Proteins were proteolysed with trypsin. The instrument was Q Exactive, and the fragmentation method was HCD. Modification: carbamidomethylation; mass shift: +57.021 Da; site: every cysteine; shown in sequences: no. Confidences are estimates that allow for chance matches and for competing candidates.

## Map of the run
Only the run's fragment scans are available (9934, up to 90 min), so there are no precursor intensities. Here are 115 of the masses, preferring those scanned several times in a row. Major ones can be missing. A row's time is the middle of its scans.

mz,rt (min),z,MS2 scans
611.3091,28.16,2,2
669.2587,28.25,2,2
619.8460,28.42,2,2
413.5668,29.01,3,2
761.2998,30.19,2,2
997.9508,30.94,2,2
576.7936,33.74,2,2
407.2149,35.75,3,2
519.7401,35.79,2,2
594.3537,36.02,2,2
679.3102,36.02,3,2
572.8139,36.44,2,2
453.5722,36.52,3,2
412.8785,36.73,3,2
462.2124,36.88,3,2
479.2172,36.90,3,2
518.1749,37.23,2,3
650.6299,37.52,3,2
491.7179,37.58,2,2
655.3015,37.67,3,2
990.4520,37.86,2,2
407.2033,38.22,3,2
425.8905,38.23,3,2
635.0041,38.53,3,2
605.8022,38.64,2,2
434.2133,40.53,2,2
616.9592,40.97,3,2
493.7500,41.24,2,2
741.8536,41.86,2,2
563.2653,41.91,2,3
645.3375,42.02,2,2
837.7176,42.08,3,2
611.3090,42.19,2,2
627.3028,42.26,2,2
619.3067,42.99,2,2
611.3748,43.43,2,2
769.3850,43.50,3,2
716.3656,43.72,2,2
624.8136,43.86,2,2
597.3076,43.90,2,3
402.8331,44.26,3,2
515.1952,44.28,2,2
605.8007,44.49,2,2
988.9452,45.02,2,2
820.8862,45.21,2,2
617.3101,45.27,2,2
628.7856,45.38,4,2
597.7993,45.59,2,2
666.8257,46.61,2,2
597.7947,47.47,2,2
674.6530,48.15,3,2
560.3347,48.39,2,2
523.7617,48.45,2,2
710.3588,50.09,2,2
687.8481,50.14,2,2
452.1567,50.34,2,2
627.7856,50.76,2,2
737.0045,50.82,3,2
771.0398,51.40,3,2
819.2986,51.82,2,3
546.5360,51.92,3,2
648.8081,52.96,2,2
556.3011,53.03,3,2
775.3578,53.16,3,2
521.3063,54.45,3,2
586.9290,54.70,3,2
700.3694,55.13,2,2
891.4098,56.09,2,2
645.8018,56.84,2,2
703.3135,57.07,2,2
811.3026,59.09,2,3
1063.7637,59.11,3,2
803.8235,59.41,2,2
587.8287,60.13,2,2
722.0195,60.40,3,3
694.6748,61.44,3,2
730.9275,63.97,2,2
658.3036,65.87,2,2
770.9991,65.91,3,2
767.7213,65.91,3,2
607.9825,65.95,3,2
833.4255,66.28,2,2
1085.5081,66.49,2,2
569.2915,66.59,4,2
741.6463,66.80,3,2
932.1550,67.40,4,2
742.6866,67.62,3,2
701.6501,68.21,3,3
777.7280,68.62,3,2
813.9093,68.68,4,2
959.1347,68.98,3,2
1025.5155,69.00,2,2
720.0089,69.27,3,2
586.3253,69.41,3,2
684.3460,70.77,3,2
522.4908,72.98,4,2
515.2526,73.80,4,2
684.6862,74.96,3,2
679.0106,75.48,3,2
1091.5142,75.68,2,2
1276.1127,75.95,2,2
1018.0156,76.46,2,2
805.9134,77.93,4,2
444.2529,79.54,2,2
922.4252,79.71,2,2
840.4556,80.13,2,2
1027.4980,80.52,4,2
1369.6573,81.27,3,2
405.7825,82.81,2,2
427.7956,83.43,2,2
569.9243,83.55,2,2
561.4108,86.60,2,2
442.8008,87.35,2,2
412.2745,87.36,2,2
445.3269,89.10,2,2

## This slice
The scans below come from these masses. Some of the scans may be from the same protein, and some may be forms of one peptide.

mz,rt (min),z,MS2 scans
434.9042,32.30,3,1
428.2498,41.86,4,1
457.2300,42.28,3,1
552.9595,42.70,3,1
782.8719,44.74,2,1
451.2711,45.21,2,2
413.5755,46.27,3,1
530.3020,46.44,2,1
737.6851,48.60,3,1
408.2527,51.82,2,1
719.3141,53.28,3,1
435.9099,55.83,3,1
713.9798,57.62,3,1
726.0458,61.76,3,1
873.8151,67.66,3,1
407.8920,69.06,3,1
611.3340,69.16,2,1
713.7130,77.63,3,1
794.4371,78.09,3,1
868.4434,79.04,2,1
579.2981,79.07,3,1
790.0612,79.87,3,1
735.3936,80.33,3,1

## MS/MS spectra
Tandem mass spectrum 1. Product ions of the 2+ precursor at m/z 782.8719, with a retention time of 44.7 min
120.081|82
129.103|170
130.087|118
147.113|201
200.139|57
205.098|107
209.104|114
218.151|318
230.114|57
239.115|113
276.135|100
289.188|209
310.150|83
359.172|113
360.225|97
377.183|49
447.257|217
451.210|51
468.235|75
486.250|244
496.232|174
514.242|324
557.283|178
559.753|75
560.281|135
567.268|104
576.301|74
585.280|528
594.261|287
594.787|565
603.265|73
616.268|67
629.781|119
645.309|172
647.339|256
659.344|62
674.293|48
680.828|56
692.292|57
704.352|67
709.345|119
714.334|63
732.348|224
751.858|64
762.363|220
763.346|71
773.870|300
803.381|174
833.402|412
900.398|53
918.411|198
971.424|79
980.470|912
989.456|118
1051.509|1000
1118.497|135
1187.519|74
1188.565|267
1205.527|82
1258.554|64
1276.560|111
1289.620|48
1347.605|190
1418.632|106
Peaks accounted for:
120.081: Imm-F
129.103: y1-H2O
130.087: y1-NH3
147.113: y1
200.139: y2-H2O
205.098: b2
209.104: internal-HA
218.151: y2
230.114: internal-GAT
239.115: internal-TH
276.135: b3
289.188: y3
310.150: internal-ATH
359.172: b4-H2O
360.225: y4
377.183: b4
447.257: y5
486.250: a5
496.232: b5-H2O
514.242: b5
557.283: a6
559.753: b11++
567.268: b6-H2O
576.301: y6
585.280: b6
594.261: b12-H2O++
594.787: y12++
603.265: b12++
629.781: b13-H2O++
645.309: y13++
647.339: y7
680.828: y14++
704.352: a7
709.345: y15++
714.334: b7-H2O
732.348: b7
762.363: y8
773.870: p-H2O++
803.381: b8
833.402: y9
900.398: b9-H2O
918.411: b9
980.470: y10
989.456: b10
1051.509: y11
1118.497: b11
1187.519: b12-H2O
1188.565: y12
1205.527: b12
1258.554: b13-H2O
1276.560: b13
1289.620: y13
1347.605: b14
1418.632: b15
Putative peptide: FGATHAFADAESAAAK 99%

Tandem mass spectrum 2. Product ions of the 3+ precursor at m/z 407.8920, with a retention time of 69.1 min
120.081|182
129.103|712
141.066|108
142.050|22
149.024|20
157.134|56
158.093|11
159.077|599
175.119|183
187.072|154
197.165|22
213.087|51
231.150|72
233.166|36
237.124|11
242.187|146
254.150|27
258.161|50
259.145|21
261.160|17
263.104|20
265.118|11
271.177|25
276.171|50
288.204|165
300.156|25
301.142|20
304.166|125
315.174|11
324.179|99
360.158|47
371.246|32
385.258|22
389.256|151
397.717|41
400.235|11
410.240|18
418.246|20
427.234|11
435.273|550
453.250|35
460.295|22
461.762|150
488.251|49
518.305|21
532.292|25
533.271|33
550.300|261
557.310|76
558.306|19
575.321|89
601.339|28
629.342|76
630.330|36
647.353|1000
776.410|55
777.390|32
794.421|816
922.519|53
Peaks accounted for:
120.081: Imm-F
158.093: y1-NH3
159.077: a2
175.119: y1
187.072: b2
213.087: internal-PD
233.166: internal-FI-CO
242.187: internal-IK
261.160: internal-FI
263.104: internal-DF
271.177: y2-NH3
276.171: internal-KF
288.204: y2
300.156: b3
315.174: y5-H2O++
324.179: y5++
360.158: internal-FPD
389.256: internal-IKF
397.717: y6++
410.240: b4-H2O
418.246: y3-NH3
435.273: y3
453.250: y7-NH3++
460.295: internal-AIKF
461.762: y7++
488.251: internal-KFPD
518.305: y8++
532.292: y4-H2O
533.271: y4-NH3
550.300: y4
557.310: b5-H2O
575.321: b5
629.342: y5-H2O
630.330: y5-NH3
647.353: y5
776.410: y6-H2O
777.390: y6-NH3
794.421: y6
922.519: y7
Putative peptide: DAIKFPDFIR 99%

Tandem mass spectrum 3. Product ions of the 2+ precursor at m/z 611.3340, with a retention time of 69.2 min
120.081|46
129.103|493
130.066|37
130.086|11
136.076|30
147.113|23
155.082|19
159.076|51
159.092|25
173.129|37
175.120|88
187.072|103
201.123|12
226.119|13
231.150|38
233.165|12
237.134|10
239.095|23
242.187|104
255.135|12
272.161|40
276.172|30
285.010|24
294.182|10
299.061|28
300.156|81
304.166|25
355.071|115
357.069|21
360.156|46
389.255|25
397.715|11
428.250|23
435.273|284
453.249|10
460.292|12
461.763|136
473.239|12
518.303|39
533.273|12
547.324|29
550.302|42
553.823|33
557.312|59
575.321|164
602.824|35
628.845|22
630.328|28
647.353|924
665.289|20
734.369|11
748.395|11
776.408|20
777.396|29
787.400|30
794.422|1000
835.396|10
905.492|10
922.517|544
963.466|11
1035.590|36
The same neutral mass as scan 2, in a different charge state and at about the same time. Shared peaks include scan 2's y3, y4, y5, y6, y6++, y7, y7++ and y8++.
Peaks accounted for:
120.081: Imm-F
159.076: a2
175.120: y1
187.072: b2
242.187: internal-IK
272.161: a3
276.172: internal-KF
300.156: b3
360.156: internal-FPD
389.255: internal-IKF
397.715: y6++
428.250: b4
435.273: y3
453.249: y7-NH3++
460.292: internal-AIKF
461.763: y7++
473.239: internal-PDFI
518.303: y8++
533.273: y4-NH3
547.324: a5
550.302: y4
553.823: y9++
557.312: b5-H2O
575.321: b5
602.824: p-NH3++
630.328: y5-NH3
647.353: y5
776.408: y6-H2O
777.396: y6-NH3
787.400: b7
794.422: y6
905.492: y7-NH3
922.517: y7
Putative peptide: DAIKFPDFIR 99%

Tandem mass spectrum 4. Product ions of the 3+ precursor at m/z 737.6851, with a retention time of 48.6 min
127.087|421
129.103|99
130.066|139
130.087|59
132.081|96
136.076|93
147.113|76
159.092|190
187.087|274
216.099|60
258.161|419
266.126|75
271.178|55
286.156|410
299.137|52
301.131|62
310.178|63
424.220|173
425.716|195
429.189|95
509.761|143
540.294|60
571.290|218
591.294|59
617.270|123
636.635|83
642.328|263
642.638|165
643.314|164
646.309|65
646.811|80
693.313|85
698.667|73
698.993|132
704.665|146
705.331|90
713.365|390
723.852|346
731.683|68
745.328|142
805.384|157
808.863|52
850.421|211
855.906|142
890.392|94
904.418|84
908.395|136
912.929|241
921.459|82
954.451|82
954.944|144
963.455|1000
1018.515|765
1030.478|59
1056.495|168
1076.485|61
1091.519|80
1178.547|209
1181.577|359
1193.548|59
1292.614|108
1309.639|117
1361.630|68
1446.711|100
Peaks accounted for:
129.103: y1-H2O
130.087: y1-NH3
136.076: Imm-Y
147.113: y1
159.092: Imm-W
216.099: internal-TN
258.161: a2
266.126: internal-HQ
286.156: b2
301.131: internal-YH
310.178: y2
424.220: y4
425.716: y8++
429.189: internal-YHQ
509.761: y10++
571.290: y5
591.294: y11++
642.328: y6
642.638: y17+++
646.811: y12-NH3++
704.665: y18+++
713.365: y7
723.852: y13++
731.683: p-H2O+++
805.384: y14++
850.421: y8
855.906: y15++
912.929: y16++
921.459: y9
954.451: y17-H2O++
954.944: y17-NH3++
963.455: y17++
1018.515: y10
1030.478: b8
1056.495: y18++
1181.577: y11
1193.548: b9
1292.614: y12-NH3
1309.639: y12
1361.630: b11
Putative peptide: VWTNTYHQYPAHAAFGGYK 99%

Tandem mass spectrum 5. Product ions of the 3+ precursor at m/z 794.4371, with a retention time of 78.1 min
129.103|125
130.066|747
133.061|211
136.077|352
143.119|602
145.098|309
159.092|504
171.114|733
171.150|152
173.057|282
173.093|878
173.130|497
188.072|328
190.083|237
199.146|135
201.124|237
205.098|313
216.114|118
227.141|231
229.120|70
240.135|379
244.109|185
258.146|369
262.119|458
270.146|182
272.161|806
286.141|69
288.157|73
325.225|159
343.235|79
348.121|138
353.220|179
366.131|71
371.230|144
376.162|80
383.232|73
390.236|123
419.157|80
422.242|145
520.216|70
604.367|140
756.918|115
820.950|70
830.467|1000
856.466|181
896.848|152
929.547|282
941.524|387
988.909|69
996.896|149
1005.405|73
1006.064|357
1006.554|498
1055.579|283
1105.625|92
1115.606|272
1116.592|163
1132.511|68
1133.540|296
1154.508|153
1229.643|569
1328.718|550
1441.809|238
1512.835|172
Peaks accounted for:
129.103: y1-H2O
145.098: a2
173.093: b2
272.161: b3
286.141: internal-VEG
343.235: a4
353.220: b4-H2O
371.230: b4
390.236: y3
604.367: y5
756.918: y14++
820.950: y15++
830.467: y7
856.466: y16++
941.524: y18++
1055.579: y20++
1115.606: y10
1229.643: y11
1328.718: y12
1441.809: y13
1512.835: y14
Putative peptide: TAVVEGLAQAIVNGEVPETLKDK 99%

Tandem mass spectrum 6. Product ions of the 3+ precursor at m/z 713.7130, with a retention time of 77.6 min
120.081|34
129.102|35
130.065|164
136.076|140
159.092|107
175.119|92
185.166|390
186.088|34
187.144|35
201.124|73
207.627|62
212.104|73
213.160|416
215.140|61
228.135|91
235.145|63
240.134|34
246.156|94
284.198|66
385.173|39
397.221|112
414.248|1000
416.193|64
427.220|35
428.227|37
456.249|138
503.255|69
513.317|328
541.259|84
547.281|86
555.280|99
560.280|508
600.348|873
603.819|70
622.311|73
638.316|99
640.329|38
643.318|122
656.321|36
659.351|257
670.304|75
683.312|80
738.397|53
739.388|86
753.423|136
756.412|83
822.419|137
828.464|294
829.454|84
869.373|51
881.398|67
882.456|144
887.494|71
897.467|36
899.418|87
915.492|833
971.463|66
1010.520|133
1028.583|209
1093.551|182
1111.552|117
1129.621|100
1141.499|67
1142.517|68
Peaks accounted for:
175.119: y1
185.166: a2
187.144: internal-TL-CO
201.124: internal-SL
207.627: y4++
213.160: b2
215.140: internal-TL
228.135: internal-VAG
240.134: internal-PAA
246.156: y2
284.198: b3
397.221: y4-NH3
414.248: y4
427.220: internal-PSLE
456.249: b5
513.317: y5
555.280: internal-PSLEQ
600.348: y6
640.329: b7
753.423: b8
828.464: y8
882.456: b9
915.492: y9
1010.520: b10
1028.583: y10
1093.551: b11-H2O
1129.621: y11
Putative peptide: IVAGDPSLEQTLSDLSVPAAR 99%

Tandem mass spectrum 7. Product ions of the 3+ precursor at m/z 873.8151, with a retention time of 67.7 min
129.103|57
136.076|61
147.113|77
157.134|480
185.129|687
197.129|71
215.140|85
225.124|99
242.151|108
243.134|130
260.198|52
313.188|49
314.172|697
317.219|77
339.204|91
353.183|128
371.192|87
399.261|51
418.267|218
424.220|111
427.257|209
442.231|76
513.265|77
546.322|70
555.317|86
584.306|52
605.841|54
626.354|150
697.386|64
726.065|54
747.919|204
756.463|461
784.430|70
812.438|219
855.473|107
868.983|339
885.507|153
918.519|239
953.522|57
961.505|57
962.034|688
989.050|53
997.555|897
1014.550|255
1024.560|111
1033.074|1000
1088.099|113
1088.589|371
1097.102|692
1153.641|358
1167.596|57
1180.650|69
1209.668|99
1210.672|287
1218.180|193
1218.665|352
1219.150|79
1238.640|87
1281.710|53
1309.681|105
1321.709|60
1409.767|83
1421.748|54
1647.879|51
Peaks accounted for:
129.103: y1-H2O
147.113: y1
157.134: a2
185.129: b2
197.129: internal-PV
215.140: internal-LE-CO
225.124: internal-LE-H2O
242.151: internal-LQ
243.134: internal-LE
260.198: y2
313.188: internal-LQA
314.172: b3
317.219: y3
339.204: internal-PLQ
353.183: internal-ELQ-H2O
371.192: internal-ELQ
399.261: a4
418.267: y4
427.257: b4
442.231: internal-ELQA
546.322: y5
555.317: b5
605.841: y11++
626.354: b6
697.386: b7
747.919: y13++
756.463: y7
784.430: b8
812.438: y14++
868.983: y15++
885.507: y8
918.519: y16++
953.522: y17-NH3++
962.034: y17++
989.050: y18-NH3++
997.555: y18++
1014.550: y9
1024.560: y19-NH3++
1033.074: y19++
1088.099: y20-H2O++
1088.589: y20-NH3++
1097.102: y20++
1153.641: y21++
1210.672: y11
1281.710: b12
1321.709: y12-NH3
1409.767: b13
Putative peptide: ALELQAASVLERQPVEEPLQTGIK 99%

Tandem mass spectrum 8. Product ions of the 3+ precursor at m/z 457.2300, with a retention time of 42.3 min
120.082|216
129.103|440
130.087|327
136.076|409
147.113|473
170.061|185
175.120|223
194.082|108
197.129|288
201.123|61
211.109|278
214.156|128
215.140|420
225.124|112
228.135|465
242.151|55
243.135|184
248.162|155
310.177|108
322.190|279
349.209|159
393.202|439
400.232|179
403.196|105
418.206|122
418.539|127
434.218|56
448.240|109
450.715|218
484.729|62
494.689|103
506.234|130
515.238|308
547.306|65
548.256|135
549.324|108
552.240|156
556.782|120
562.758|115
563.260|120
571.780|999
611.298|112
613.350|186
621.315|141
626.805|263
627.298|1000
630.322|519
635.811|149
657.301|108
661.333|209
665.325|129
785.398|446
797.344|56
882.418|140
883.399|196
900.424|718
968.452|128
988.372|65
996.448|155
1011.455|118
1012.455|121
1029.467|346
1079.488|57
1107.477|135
Peaks accounted for:
120.082: Imm-F
129.103: y1-H2O
130.087: y1-NH3
136.076: Imm-Y
147.113: y1
211.109: b2-NH3
214.156: internal-QL-CO
215.140: internal-LE-CO
225.124: internal-LE-H2O
228.135: b2
242.151: internal-QL
243.135: internal-LE
310.177: y2
393.202: y6++
450.715: y7++
506.234: y8-H2O++
515.238: y8++
571.780: y9++
613.350: y4
626.805: y10-H2O++
627.298: y10-NH3++
635.811: y10++
785.398: y6
882.418: y7-H2O
883.399: y7-NH3
900.424: y7
1011.455: y8-H2O
1012.455: y8-H2O M+1
1029.467: y8
Putative peptide: VQLEDGDRFYK 99%

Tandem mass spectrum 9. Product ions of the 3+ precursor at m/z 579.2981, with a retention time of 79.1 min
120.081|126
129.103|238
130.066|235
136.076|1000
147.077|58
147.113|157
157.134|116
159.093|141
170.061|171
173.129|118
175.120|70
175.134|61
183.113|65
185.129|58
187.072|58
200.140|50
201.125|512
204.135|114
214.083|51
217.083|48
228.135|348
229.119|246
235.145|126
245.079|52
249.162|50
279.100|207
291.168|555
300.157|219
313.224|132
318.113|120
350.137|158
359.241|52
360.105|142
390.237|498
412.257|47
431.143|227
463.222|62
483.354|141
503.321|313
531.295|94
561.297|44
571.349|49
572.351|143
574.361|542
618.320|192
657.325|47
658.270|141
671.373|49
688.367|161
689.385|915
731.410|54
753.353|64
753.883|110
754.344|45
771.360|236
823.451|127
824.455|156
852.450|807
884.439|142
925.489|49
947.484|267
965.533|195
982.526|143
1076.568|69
Peaks accounted for:
129.103: y1-H2O
136.076: Imm-Y
147.113: y1
157.134: internal-AL-CO
185.129: internal-AL
187.072: internal-DA
200.140: a3
201.125: internal-ID-CO
204.135: y2
217.083: internal-DE-CO
228.135: b3
229.119: internal-ID
245.079: internal-DE
279.100: internal-YD
291.168: y3
300.157: internal-DAL
350.137: internal-YDA
360.105: internal-DED
390.237: y4
431.143: internal-DEDA
463.222: internal-DALY
503.321: y5
574.361: y6
671.373: y7-H2O
689.385: y7
771.360: b8
852.450: y8
884.439: b9
965.533: y9
Putative peptide: GGLIDEDALYDALVSGK 99%

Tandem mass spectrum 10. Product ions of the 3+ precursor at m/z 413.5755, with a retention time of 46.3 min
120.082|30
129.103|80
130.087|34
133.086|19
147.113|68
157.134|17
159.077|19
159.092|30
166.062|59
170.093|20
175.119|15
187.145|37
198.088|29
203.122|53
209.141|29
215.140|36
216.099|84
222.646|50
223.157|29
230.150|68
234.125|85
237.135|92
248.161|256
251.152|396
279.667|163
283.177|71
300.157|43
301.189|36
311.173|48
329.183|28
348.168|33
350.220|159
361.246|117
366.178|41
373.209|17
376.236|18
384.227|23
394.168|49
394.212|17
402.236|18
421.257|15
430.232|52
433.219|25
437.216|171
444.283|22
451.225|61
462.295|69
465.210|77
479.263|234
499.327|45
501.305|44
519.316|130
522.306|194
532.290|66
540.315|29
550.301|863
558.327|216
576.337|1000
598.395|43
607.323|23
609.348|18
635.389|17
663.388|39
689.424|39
Peaks accounted for:
129.103: y1-H2O
130.087: y1-NH3
147.113: y1
159.077: internal-GT
187.145: internal-TL-CO
198.088: internal-GGT-H2O
209.141: internal-HV-CO
215.140: internal-TL
216.099: internal-GGT
222.646: y4-H2O++
223.157: a2
230.150: y2-H2O
237.135: internal-HV
248.161: y2
251.152: b2
279.667: y6-H2O++
300.157: internal-VEA
329.183: internal-LGGT
348.168: internal-HVE-H2O
350.220: b3
361.246: y3
366.178: internal-HVE
373.209: internal-GTLT
437.216: internal-HVEA
444.283: y4-H2O
462.295: y4
479.263: b4
501.305: y5-H2O
519.316: y5
522.306: a5
532.290: b5-H2O
550.301: b5
558.327: y6-H2O
576.337: y6
635.389: a6
663.388: b6
689.424: y7
Putative peptide: IHVEALGGTLTK 99%

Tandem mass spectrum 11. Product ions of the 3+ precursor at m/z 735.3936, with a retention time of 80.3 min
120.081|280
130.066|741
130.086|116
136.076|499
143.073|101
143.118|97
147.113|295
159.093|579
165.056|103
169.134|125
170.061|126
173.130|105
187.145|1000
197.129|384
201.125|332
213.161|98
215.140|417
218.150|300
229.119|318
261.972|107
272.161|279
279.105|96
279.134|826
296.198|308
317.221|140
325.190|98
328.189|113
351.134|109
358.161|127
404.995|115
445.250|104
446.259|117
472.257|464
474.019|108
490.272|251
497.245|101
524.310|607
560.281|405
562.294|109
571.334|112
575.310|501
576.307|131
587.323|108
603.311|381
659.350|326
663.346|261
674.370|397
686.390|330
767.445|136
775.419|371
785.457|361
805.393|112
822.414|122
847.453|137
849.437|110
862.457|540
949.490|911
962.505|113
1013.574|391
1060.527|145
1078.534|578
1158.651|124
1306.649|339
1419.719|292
Peaks accounted for:
120.081: Imm-F
130.086: y1-NH3
147.113: y1
187.145: a2
197.129: b2-H2O
201.125: y2-NH3
213.161: internal-VI
215.140: b2
218.150: y2
229.119: internal-ID
272.161: b3
296.198: internal-PVV
317.221: y3
325.190: b4-H2O
328.189: internal-VID
358.161: internal-DLE
446.259: y4
472.257: b5-H2O
490.272: b5
524.310: internal-PVVID
575.310: y5
587.323: b6
674.370: y6
686.390: b7
767.445: b8-H2O
775.419: y7
785.457: b8
849.437: y16-NH3++
862.457: y8
949.490: y9
1013.574: b10
1060.527: y10-H2O
1078.534: y10
1306.649: y12
1419.719: y13
Putative peptide: TLGAFPVVIDLESSTVEEVAK 99%

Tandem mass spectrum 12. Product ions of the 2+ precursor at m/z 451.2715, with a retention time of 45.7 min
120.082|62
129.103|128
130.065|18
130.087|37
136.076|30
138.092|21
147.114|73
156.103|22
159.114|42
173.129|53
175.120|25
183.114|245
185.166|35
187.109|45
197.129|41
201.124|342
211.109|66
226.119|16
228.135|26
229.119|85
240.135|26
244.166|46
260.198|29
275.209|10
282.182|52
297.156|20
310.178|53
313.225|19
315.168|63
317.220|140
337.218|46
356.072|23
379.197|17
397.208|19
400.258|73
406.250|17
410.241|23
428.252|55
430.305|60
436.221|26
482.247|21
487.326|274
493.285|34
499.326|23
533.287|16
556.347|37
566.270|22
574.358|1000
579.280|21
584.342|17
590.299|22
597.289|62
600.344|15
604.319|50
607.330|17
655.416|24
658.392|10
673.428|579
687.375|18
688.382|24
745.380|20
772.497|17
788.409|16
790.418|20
Peaks accounted for:
129.103: y1-H2O
130.087: y1-NH3
147.114: y1
159.114: internal-VS-CO
187.109: internal-VS
201.124: a2
211.109: b2-H2O
228.135: internal-GLG
229.119: b2
244.166: y5++
260.198: y2
310.178: b3-H2O
315.168: internal-SGLG
317.220: y3
337.218: y7++
397.208: b4-H2O
430.305: y4
487.326: y5
556.347: y6-H2O
574.358: y6
655.416: y7-H2O
673.428: y7
772.497: y8
Putative peptide: EVVSGLGLK 99%

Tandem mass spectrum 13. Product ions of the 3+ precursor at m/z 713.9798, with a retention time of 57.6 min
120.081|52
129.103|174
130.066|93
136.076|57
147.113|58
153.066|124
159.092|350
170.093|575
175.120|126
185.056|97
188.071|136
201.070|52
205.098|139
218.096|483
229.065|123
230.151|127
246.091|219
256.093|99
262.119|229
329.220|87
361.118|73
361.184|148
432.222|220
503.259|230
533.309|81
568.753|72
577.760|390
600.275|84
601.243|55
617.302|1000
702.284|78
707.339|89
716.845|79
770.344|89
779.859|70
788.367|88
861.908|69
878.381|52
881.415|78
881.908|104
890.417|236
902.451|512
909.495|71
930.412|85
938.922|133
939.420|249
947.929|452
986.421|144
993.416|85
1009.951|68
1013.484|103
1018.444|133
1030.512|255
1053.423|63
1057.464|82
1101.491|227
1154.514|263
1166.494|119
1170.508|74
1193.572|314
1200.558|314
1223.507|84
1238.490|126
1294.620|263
Peaks accounted for:
120.081: Imm-F
136.076: Imm-Y
159.092: Imm-W
175.120: y1
205.098: internal-GF
218.096: a2
229.065: b2-NH3
246.091: b2
262.119: internal-GFG
361.118: b3
361.184: y3
432.222: y4
503.259: y5
600.275: y6-NH3
617.302: y6
707.339: y12-H2O++
779.859: y14-NH3++
788.367: y14++
861.908: y15++
881.415: y16-H2O++
881.908: y16-NH3++
890.417: y16++
902.451: y8
938.922: y17-H2O++
939.420: y17-NH3++
947.929: y17++
1013.484: y9-NH3
1030.512: y9
1193.572: y10
1238.490: b11
1294.620: y11
Putative peptide: NMDGFGSHTYQWVNAAGER 99%

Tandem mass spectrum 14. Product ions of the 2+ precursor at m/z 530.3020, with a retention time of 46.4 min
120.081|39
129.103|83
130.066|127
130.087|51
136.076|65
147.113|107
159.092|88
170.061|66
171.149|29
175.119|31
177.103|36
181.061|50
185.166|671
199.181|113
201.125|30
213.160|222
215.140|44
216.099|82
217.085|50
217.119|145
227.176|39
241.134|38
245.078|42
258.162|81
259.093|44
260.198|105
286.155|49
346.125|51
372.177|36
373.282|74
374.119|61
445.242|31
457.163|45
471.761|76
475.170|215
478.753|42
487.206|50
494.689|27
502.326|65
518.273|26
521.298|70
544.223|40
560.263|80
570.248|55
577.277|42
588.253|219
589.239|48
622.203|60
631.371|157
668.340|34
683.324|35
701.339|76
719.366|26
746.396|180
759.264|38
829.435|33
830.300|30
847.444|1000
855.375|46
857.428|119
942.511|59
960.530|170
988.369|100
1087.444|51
Peaks accounted for:
129.103: y1-H2O
130.087: y1-NH3
147.113: y1
185.166: a2
199.181: internal-II-CO
213.160: b2
215.140: internal-LT
217.085: internal-TD
227.176: internal-II
245.078: internal-DE
259.093: internal-EE
260.198: y2
346.125: internal-TDE
372.177: internal-EEI
373.282: y3
374.119: internal-DEE
471.761: y8-H2O++
475.170: internal-TDEE
487.206: internal-DEEI
502.326: y4
521.298: p-H2O++
631.371: y5
746.396: y6
829.435: y7-H2O
847.444: y7
942.511: y8-H2O
960.530: y8
Putative peptide: VLTDEEIIK 99%

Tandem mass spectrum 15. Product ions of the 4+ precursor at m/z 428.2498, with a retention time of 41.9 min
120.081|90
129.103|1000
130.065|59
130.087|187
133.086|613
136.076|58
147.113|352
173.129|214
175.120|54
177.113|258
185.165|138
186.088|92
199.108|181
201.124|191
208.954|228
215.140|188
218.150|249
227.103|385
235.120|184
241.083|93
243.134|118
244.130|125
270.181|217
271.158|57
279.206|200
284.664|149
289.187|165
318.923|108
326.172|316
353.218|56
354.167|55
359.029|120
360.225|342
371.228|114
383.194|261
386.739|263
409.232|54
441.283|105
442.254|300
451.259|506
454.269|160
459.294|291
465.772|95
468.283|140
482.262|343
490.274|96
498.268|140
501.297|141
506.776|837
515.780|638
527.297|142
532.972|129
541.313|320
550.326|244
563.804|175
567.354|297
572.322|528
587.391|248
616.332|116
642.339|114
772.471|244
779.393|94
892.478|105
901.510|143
Peaks accounted for:
129.103: y1-H2O
130.087: y1-NH3
147.113: y1
186.088: internal-GQ
199.108: internal-PE-CO
201.124: y2-NH3
215.140: internal-LE-CO
218.150: y2
227.103: internal-PE
243.134: internal-LE
289.187: y3
326.172: internal-PEV
360.225: y4
386.739: y8++
442.254: y9-H2O++
451.259: y9++
454.269: internal-KPEV
459.294: y5
468.283: b4
490.274: y14+++
506.776: y10-H2O++
515.780: y10++
532.972: y15+++
550.326: b5-NH3
563.804: y11-NH3++
567.354: b5
572.322: y11++
587.391: y6
772.471: y8
901.510: y9
Putative peptide: LKPEVLEEGQKVAAAK 99%

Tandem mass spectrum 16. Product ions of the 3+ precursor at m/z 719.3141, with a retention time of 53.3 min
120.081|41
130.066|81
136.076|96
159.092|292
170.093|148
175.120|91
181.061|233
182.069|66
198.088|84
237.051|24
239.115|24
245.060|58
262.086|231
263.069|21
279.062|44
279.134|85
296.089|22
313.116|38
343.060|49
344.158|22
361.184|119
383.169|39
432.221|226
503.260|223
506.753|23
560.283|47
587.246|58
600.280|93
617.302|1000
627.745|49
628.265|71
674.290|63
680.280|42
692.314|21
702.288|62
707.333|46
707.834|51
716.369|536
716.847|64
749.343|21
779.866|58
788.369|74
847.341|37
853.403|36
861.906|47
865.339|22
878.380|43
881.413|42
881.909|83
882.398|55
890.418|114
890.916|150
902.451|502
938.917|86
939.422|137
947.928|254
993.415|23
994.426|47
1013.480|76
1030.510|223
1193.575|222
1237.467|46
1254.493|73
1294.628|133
Relative to scan 13, this peptide measures about 16.00 Da heavier. Shared peaks include that scan's y8, y9, y10, y11, y14++, y15++, y16++ and y17++. Moved by the same mass: that scan's b2 to 262.086, b11 to 1254.493.
Peaks accounted for:
120.081: Imm-F
136.076: Imm-Y
159.092: Imm-W
175.120: y1
198.088: b2-CH4SO
239.115: internal-HT
245.060: b2-NH3
262.086: b2
263.069: internal-M(+15.99)D
313.116: b3-CH4SO
344.158: y3-NH3
361.184: y3
383.169: internal-GSHT
432.221: y4
503.260: y5
506.753: y9-H2O++
600.280: y6-NH3
617.302: y6
627.745: b11++
707.333: y12-H2O++
707.834: y12-NH3++
716.369: y7
788.369: y14++
861.906: y15++
881.413: y16-H2O++
881.909: y16-NH3++
890.418: y16++
890.916: y16++ M+1
902.451: y8
938.917: y17-H2O++
939.422: y17-NH3++
947.928: y17++
1013.480: y9-NH3
1030.510: y9
1193.575: y10
1237.467: b11-NH3
1254.493: b11
1294.628: y11
Putative peptide: NM(+15.99)DGFGSHTYQWVNAAGER 99%

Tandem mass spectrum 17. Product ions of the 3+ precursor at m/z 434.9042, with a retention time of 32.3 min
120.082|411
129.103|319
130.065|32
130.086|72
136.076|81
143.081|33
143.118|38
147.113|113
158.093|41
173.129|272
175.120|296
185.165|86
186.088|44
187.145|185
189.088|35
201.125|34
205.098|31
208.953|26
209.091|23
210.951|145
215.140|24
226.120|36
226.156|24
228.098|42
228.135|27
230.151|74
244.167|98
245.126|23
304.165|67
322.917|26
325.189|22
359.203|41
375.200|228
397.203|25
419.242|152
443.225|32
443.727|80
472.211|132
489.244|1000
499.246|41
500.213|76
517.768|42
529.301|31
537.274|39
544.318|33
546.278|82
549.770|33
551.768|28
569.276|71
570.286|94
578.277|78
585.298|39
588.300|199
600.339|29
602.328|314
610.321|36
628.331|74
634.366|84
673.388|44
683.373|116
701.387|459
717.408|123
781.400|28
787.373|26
Peaks accounted for:
158.093: y1-NH3
175.120: y1
186.088: internal-NA
228.135: internal-IN
230.151: b2
245.126: y4++
304.165: y2
375.200: y3
489.244: y4
570.286: b6-H2O
585.298: y5-NH3
588.300: b6
602.328: y5
673.388: a7
683.373: b7-H2O
701.387: b7
Putative peptide: TKETAGLINAER 99%

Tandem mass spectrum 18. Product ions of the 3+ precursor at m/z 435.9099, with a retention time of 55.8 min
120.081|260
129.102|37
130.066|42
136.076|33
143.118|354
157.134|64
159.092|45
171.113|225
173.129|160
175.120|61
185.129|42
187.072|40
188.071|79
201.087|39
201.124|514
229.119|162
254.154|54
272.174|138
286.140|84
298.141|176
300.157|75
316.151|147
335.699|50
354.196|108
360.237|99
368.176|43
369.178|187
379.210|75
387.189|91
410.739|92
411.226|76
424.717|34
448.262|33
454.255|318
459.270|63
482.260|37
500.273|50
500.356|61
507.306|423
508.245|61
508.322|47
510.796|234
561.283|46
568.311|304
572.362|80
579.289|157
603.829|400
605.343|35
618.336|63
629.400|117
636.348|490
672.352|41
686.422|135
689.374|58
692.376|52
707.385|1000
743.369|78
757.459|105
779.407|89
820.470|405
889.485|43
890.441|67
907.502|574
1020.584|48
Peaks accounted for:
120.081: Imm-F
129.102: y1-H2O
143.118: a2
157.134: internal-LA-CO
171.113: b2
173.129: internal-LS-CO
185.129: internal-LA
187.072: internal-AD
201.087: internal-AE
201.124: internal-LS
229.119: internal-DL
254.154: y4++
286.140: b3
298.141: internal-DLS-H2O
300.157: internal-ADL
316.151: internal-DLS
354.196: y6++
360.237: y3
379.210: y10+++
387.189: internal-ADLS
410.739: y7++
454.255: y8++
507.306: y4
510.796: y9++
568.311: y10++
603.829: y11++
618.336: y5-H2O
636.348: y5
689.374: y6-H2O
707.385: y6
820.470: y7
889.485: y8-H2O
907.502: y8
1020.584: y9
Putative peptide: VADLSLAEFGRK 99%

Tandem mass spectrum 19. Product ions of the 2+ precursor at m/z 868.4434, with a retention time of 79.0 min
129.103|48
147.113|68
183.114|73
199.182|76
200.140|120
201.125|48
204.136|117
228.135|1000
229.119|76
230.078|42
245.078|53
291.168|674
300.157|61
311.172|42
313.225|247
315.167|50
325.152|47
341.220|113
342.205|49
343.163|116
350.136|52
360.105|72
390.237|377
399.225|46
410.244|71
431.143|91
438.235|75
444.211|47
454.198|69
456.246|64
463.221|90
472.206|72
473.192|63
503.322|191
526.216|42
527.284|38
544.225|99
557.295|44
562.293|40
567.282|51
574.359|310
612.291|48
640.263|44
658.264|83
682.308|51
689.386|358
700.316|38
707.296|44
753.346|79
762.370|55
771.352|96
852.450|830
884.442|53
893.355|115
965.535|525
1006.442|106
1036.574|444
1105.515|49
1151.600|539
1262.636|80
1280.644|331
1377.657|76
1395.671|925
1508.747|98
Same neutral mass as scan 9, in a different charge state and at about the same time. Recurring here: that scan's y2, y3, y4, y5, y6, y7, y8 and y9.
Peaks accounted for:
129.103: y1-H2O
147.113: y1
200.140: a3
201.125: internal-ID-CO
204.136: y2
228.135: b3
229.119: internal-ID
245.078: internal-DE
291.168: y3
300.157: internal-DAL
313.225: a4
341.220: b4
342.205: internal-LID
350.136: internal-YDA
360.105: internal-DED
390.237: y4
399.225: internal-GLID
431.143: internal-DEDA
438.235: b5-H2O
456.246: b5
463.221: internal-DALY
473.192: internal-IDED
503.322: y5
567.282: b6-H2O
574.359: y6
682.308: b7-H2O
689.386: y7
700.316: b7
753.346: b8-H2O
771.352: b8
852.450: y8
884.442: b9
965.535: y9
1036.574: y10
1151.600: y11
1262.636: y12-H2O
1280.644: y12
1377.657: y13-H2O
1395.671: y13
1508.747: y14
Putative peptide: GGLIDEDALYDALVSGK 99%

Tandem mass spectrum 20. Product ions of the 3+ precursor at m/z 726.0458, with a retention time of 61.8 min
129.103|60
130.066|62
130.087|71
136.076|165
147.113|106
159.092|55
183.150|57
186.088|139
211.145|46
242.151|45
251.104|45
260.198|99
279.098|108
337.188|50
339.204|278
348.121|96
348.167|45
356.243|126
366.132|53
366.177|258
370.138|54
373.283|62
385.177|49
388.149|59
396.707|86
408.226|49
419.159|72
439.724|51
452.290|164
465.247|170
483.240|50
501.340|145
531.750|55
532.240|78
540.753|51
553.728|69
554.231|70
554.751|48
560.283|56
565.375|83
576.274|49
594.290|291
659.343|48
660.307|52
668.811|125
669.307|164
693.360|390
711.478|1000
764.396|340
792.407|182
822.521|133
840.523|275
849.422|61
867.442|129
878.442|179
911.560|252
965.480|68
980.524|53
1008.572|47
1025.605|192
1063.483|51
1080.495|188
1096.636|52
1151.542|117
Peaks accounted for:
129.103: y1-H2O
130.087: y1-NH3
147.113: y1
183.150: internal-PI-CO
186.088: internal-AN
211.145: internal-PI
242.151: internal-IQ
260.198: y2
339.204: internal-PIQ
348.167: b3-H2O
356.243: y6++
366.177: b3
373.283: y3
388.149: internal-ANSD
439.724: b8++
452.290: internal-PIQI
465.247: b4
483.240: b9++
501.340: y4
531.750: b10-H2O++
532.240: b10-NH3++
540.753: b10++
565.375: internal-PIQIL
576.274: b11++
594.290: b5
668.811: b13++
669.307: b13++ M+1
693.360: b6
711.478: y6
764.396: b7
840.523: y7
878.442: b8
911.560: y8
965.480: b9
1008.572: y9-NH3
1025.605: y9
1063.483: b10-NH3
1080.495: b10
1096.636: y10
1151.542: b11
Putative peptide: DLHVEVANSDANAEPIQILK 99%

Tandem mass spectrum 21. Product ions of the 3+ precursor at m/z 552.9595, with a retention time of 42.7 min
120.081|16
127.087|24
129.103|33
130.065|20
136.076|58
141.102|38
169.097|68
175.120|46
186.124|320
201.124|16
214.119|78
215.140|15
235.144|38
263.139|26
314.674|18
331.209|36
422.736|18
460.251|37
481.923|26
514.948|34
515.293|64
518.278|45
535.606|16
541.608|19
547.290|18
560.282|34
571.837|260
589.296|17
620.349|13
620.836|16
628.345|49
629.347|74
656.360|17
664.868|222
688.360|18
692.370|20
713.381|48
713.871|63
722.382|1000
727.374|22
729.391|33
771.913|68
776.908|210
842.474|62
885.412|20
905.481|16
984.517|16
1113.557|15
Peaks accounted for:
175.120: y1
186.124: a2
214.119: b2
331.209: y3
422.736: y7++
460.251: y4
481.923: y13+++
514.948: y14+++
515.293: y9++
547.290: p-NH3+++
571.837: y10++
589.296: y5
620.349: y11-H2O++
620.836: y11-NH3++
629.347: y11++
656.360: y12-NH3++
664.868: y12++
688.360: y6
713.381: y13-H2O++
713.871: y13-NH3++
722.382: y13++
771.913: y14++
Putative peptide: NVDADLGKRVEEGVR 99%

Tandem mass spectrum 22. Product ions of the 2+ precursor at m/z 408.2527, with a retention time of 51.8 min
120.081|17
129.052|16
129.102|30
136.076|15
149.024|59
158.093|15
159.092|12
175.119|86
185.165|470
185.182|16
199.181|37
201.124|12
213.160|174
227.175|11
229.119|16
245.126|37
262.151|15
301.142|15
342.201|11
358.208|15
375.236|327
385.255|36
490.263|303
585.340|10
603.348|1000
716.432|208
Peaks accounted for:
158.093: y1-NH3
175.119: y1
185.165: a2
199.181: internal-LL-CO
201.124: internal-LS
213.160: b2
227.175: internal-LL
229.119: internal-LD
245.126: y2-NH3
262.151: y2
342.201: internal-LLD
358.208: y3-NH3
375.236: y3
490.263: y4
585.340: y5-H2O
603.348: y5
716.432: y6
Putative peptide: VLLDLSR 99%

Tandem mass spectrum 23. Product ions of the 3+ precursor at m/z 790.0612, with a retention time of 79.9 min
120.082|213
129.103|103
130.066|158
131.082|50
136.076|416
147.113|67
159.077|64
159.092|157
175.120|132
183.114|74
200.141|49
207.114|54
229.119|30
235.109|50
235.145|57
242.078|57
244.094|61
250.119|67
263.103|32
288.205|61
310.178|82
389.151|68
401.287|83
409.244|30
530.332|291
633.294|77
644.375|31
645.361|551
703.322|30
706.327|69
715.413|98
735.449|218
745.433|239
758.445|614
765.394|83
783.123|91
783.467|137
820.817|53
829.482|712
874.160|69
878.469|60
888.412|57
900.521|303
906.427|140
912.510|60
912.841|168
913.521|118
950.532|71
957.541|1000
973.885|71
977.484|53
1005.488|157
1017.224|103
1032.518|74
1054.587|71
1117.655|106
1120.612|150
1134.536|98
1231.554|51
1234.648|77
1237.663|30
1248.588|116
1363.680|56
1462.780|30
Peaks accounted for:
120.082: Imm-F
131.082: a2
136.076: Imm-Y
159.077: b2
175.120: y1
207.114: internal-SF-CO
229.119: internal-VE
235.109: internal-SF
244.094: internal-EN
263.103: internal-FD
288.205: y2
401.287: y3
530.332: y4
645.361: y5
706.327: b12++
758.445: y6
829.482: y7
888.412: b8-H2O
900.521: y8
906.427: b8
957.541: y9
1005.488: b9
1120.612: y10
1134.536: b10
1231.554: b11-NH3
1234.648: y11
1248.588: b11
1363.680: y12
Putative peptide: ASFDDEKLVENYGAALDEILR 99%

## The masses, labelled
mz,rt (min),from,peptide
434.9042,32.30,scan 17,TKETAGLINAER
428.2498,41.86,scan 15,LKPEVLEEGQKVAAAK
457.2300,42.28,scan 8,VQLEDGDRFYK
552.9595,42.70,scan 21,NVDADLGKRVEEGVR
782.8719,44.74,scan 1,FGATHAFADAESAAAK
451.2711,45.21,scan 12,EVVSGLGLK
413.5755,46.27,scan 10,IHVEALGGTLTK
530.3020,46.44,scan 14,VLTDEEIIK
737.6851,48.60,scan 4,VWTNTYHQYPAHAAFGGYK
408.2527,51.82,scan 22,VLLDLSR
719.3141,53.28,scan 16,NM(+15.99)DGFGSHTYQWVNAAGER
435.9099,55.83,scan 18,VADLSLAEFGRK
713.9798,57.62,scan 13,NMDGFGSHTYQWVNAAGER
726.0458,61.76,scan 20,DLHVEVANSDANAEPIQILK
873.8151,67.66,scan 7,ALELQAASVLERQPVEEPLQTGIK
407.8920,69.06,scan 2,DAIKFPDFIR
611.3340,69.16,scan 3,DAIKFPDFIR
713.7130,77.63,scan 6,IVAGDPSLEQTLSDLSVPAAR
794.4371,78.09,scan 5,TAVVEGLAQAIVNGEVPETLKDK
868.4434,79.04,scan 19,GGLIDEDALYDALVSGK
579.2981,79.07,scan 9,GGLIDEDALYDALVSGK
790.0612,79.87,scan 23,ASFDDEKLVENYGAALDEILR
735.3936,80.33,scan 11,TLGAFPVVIDLESSTVEEVAK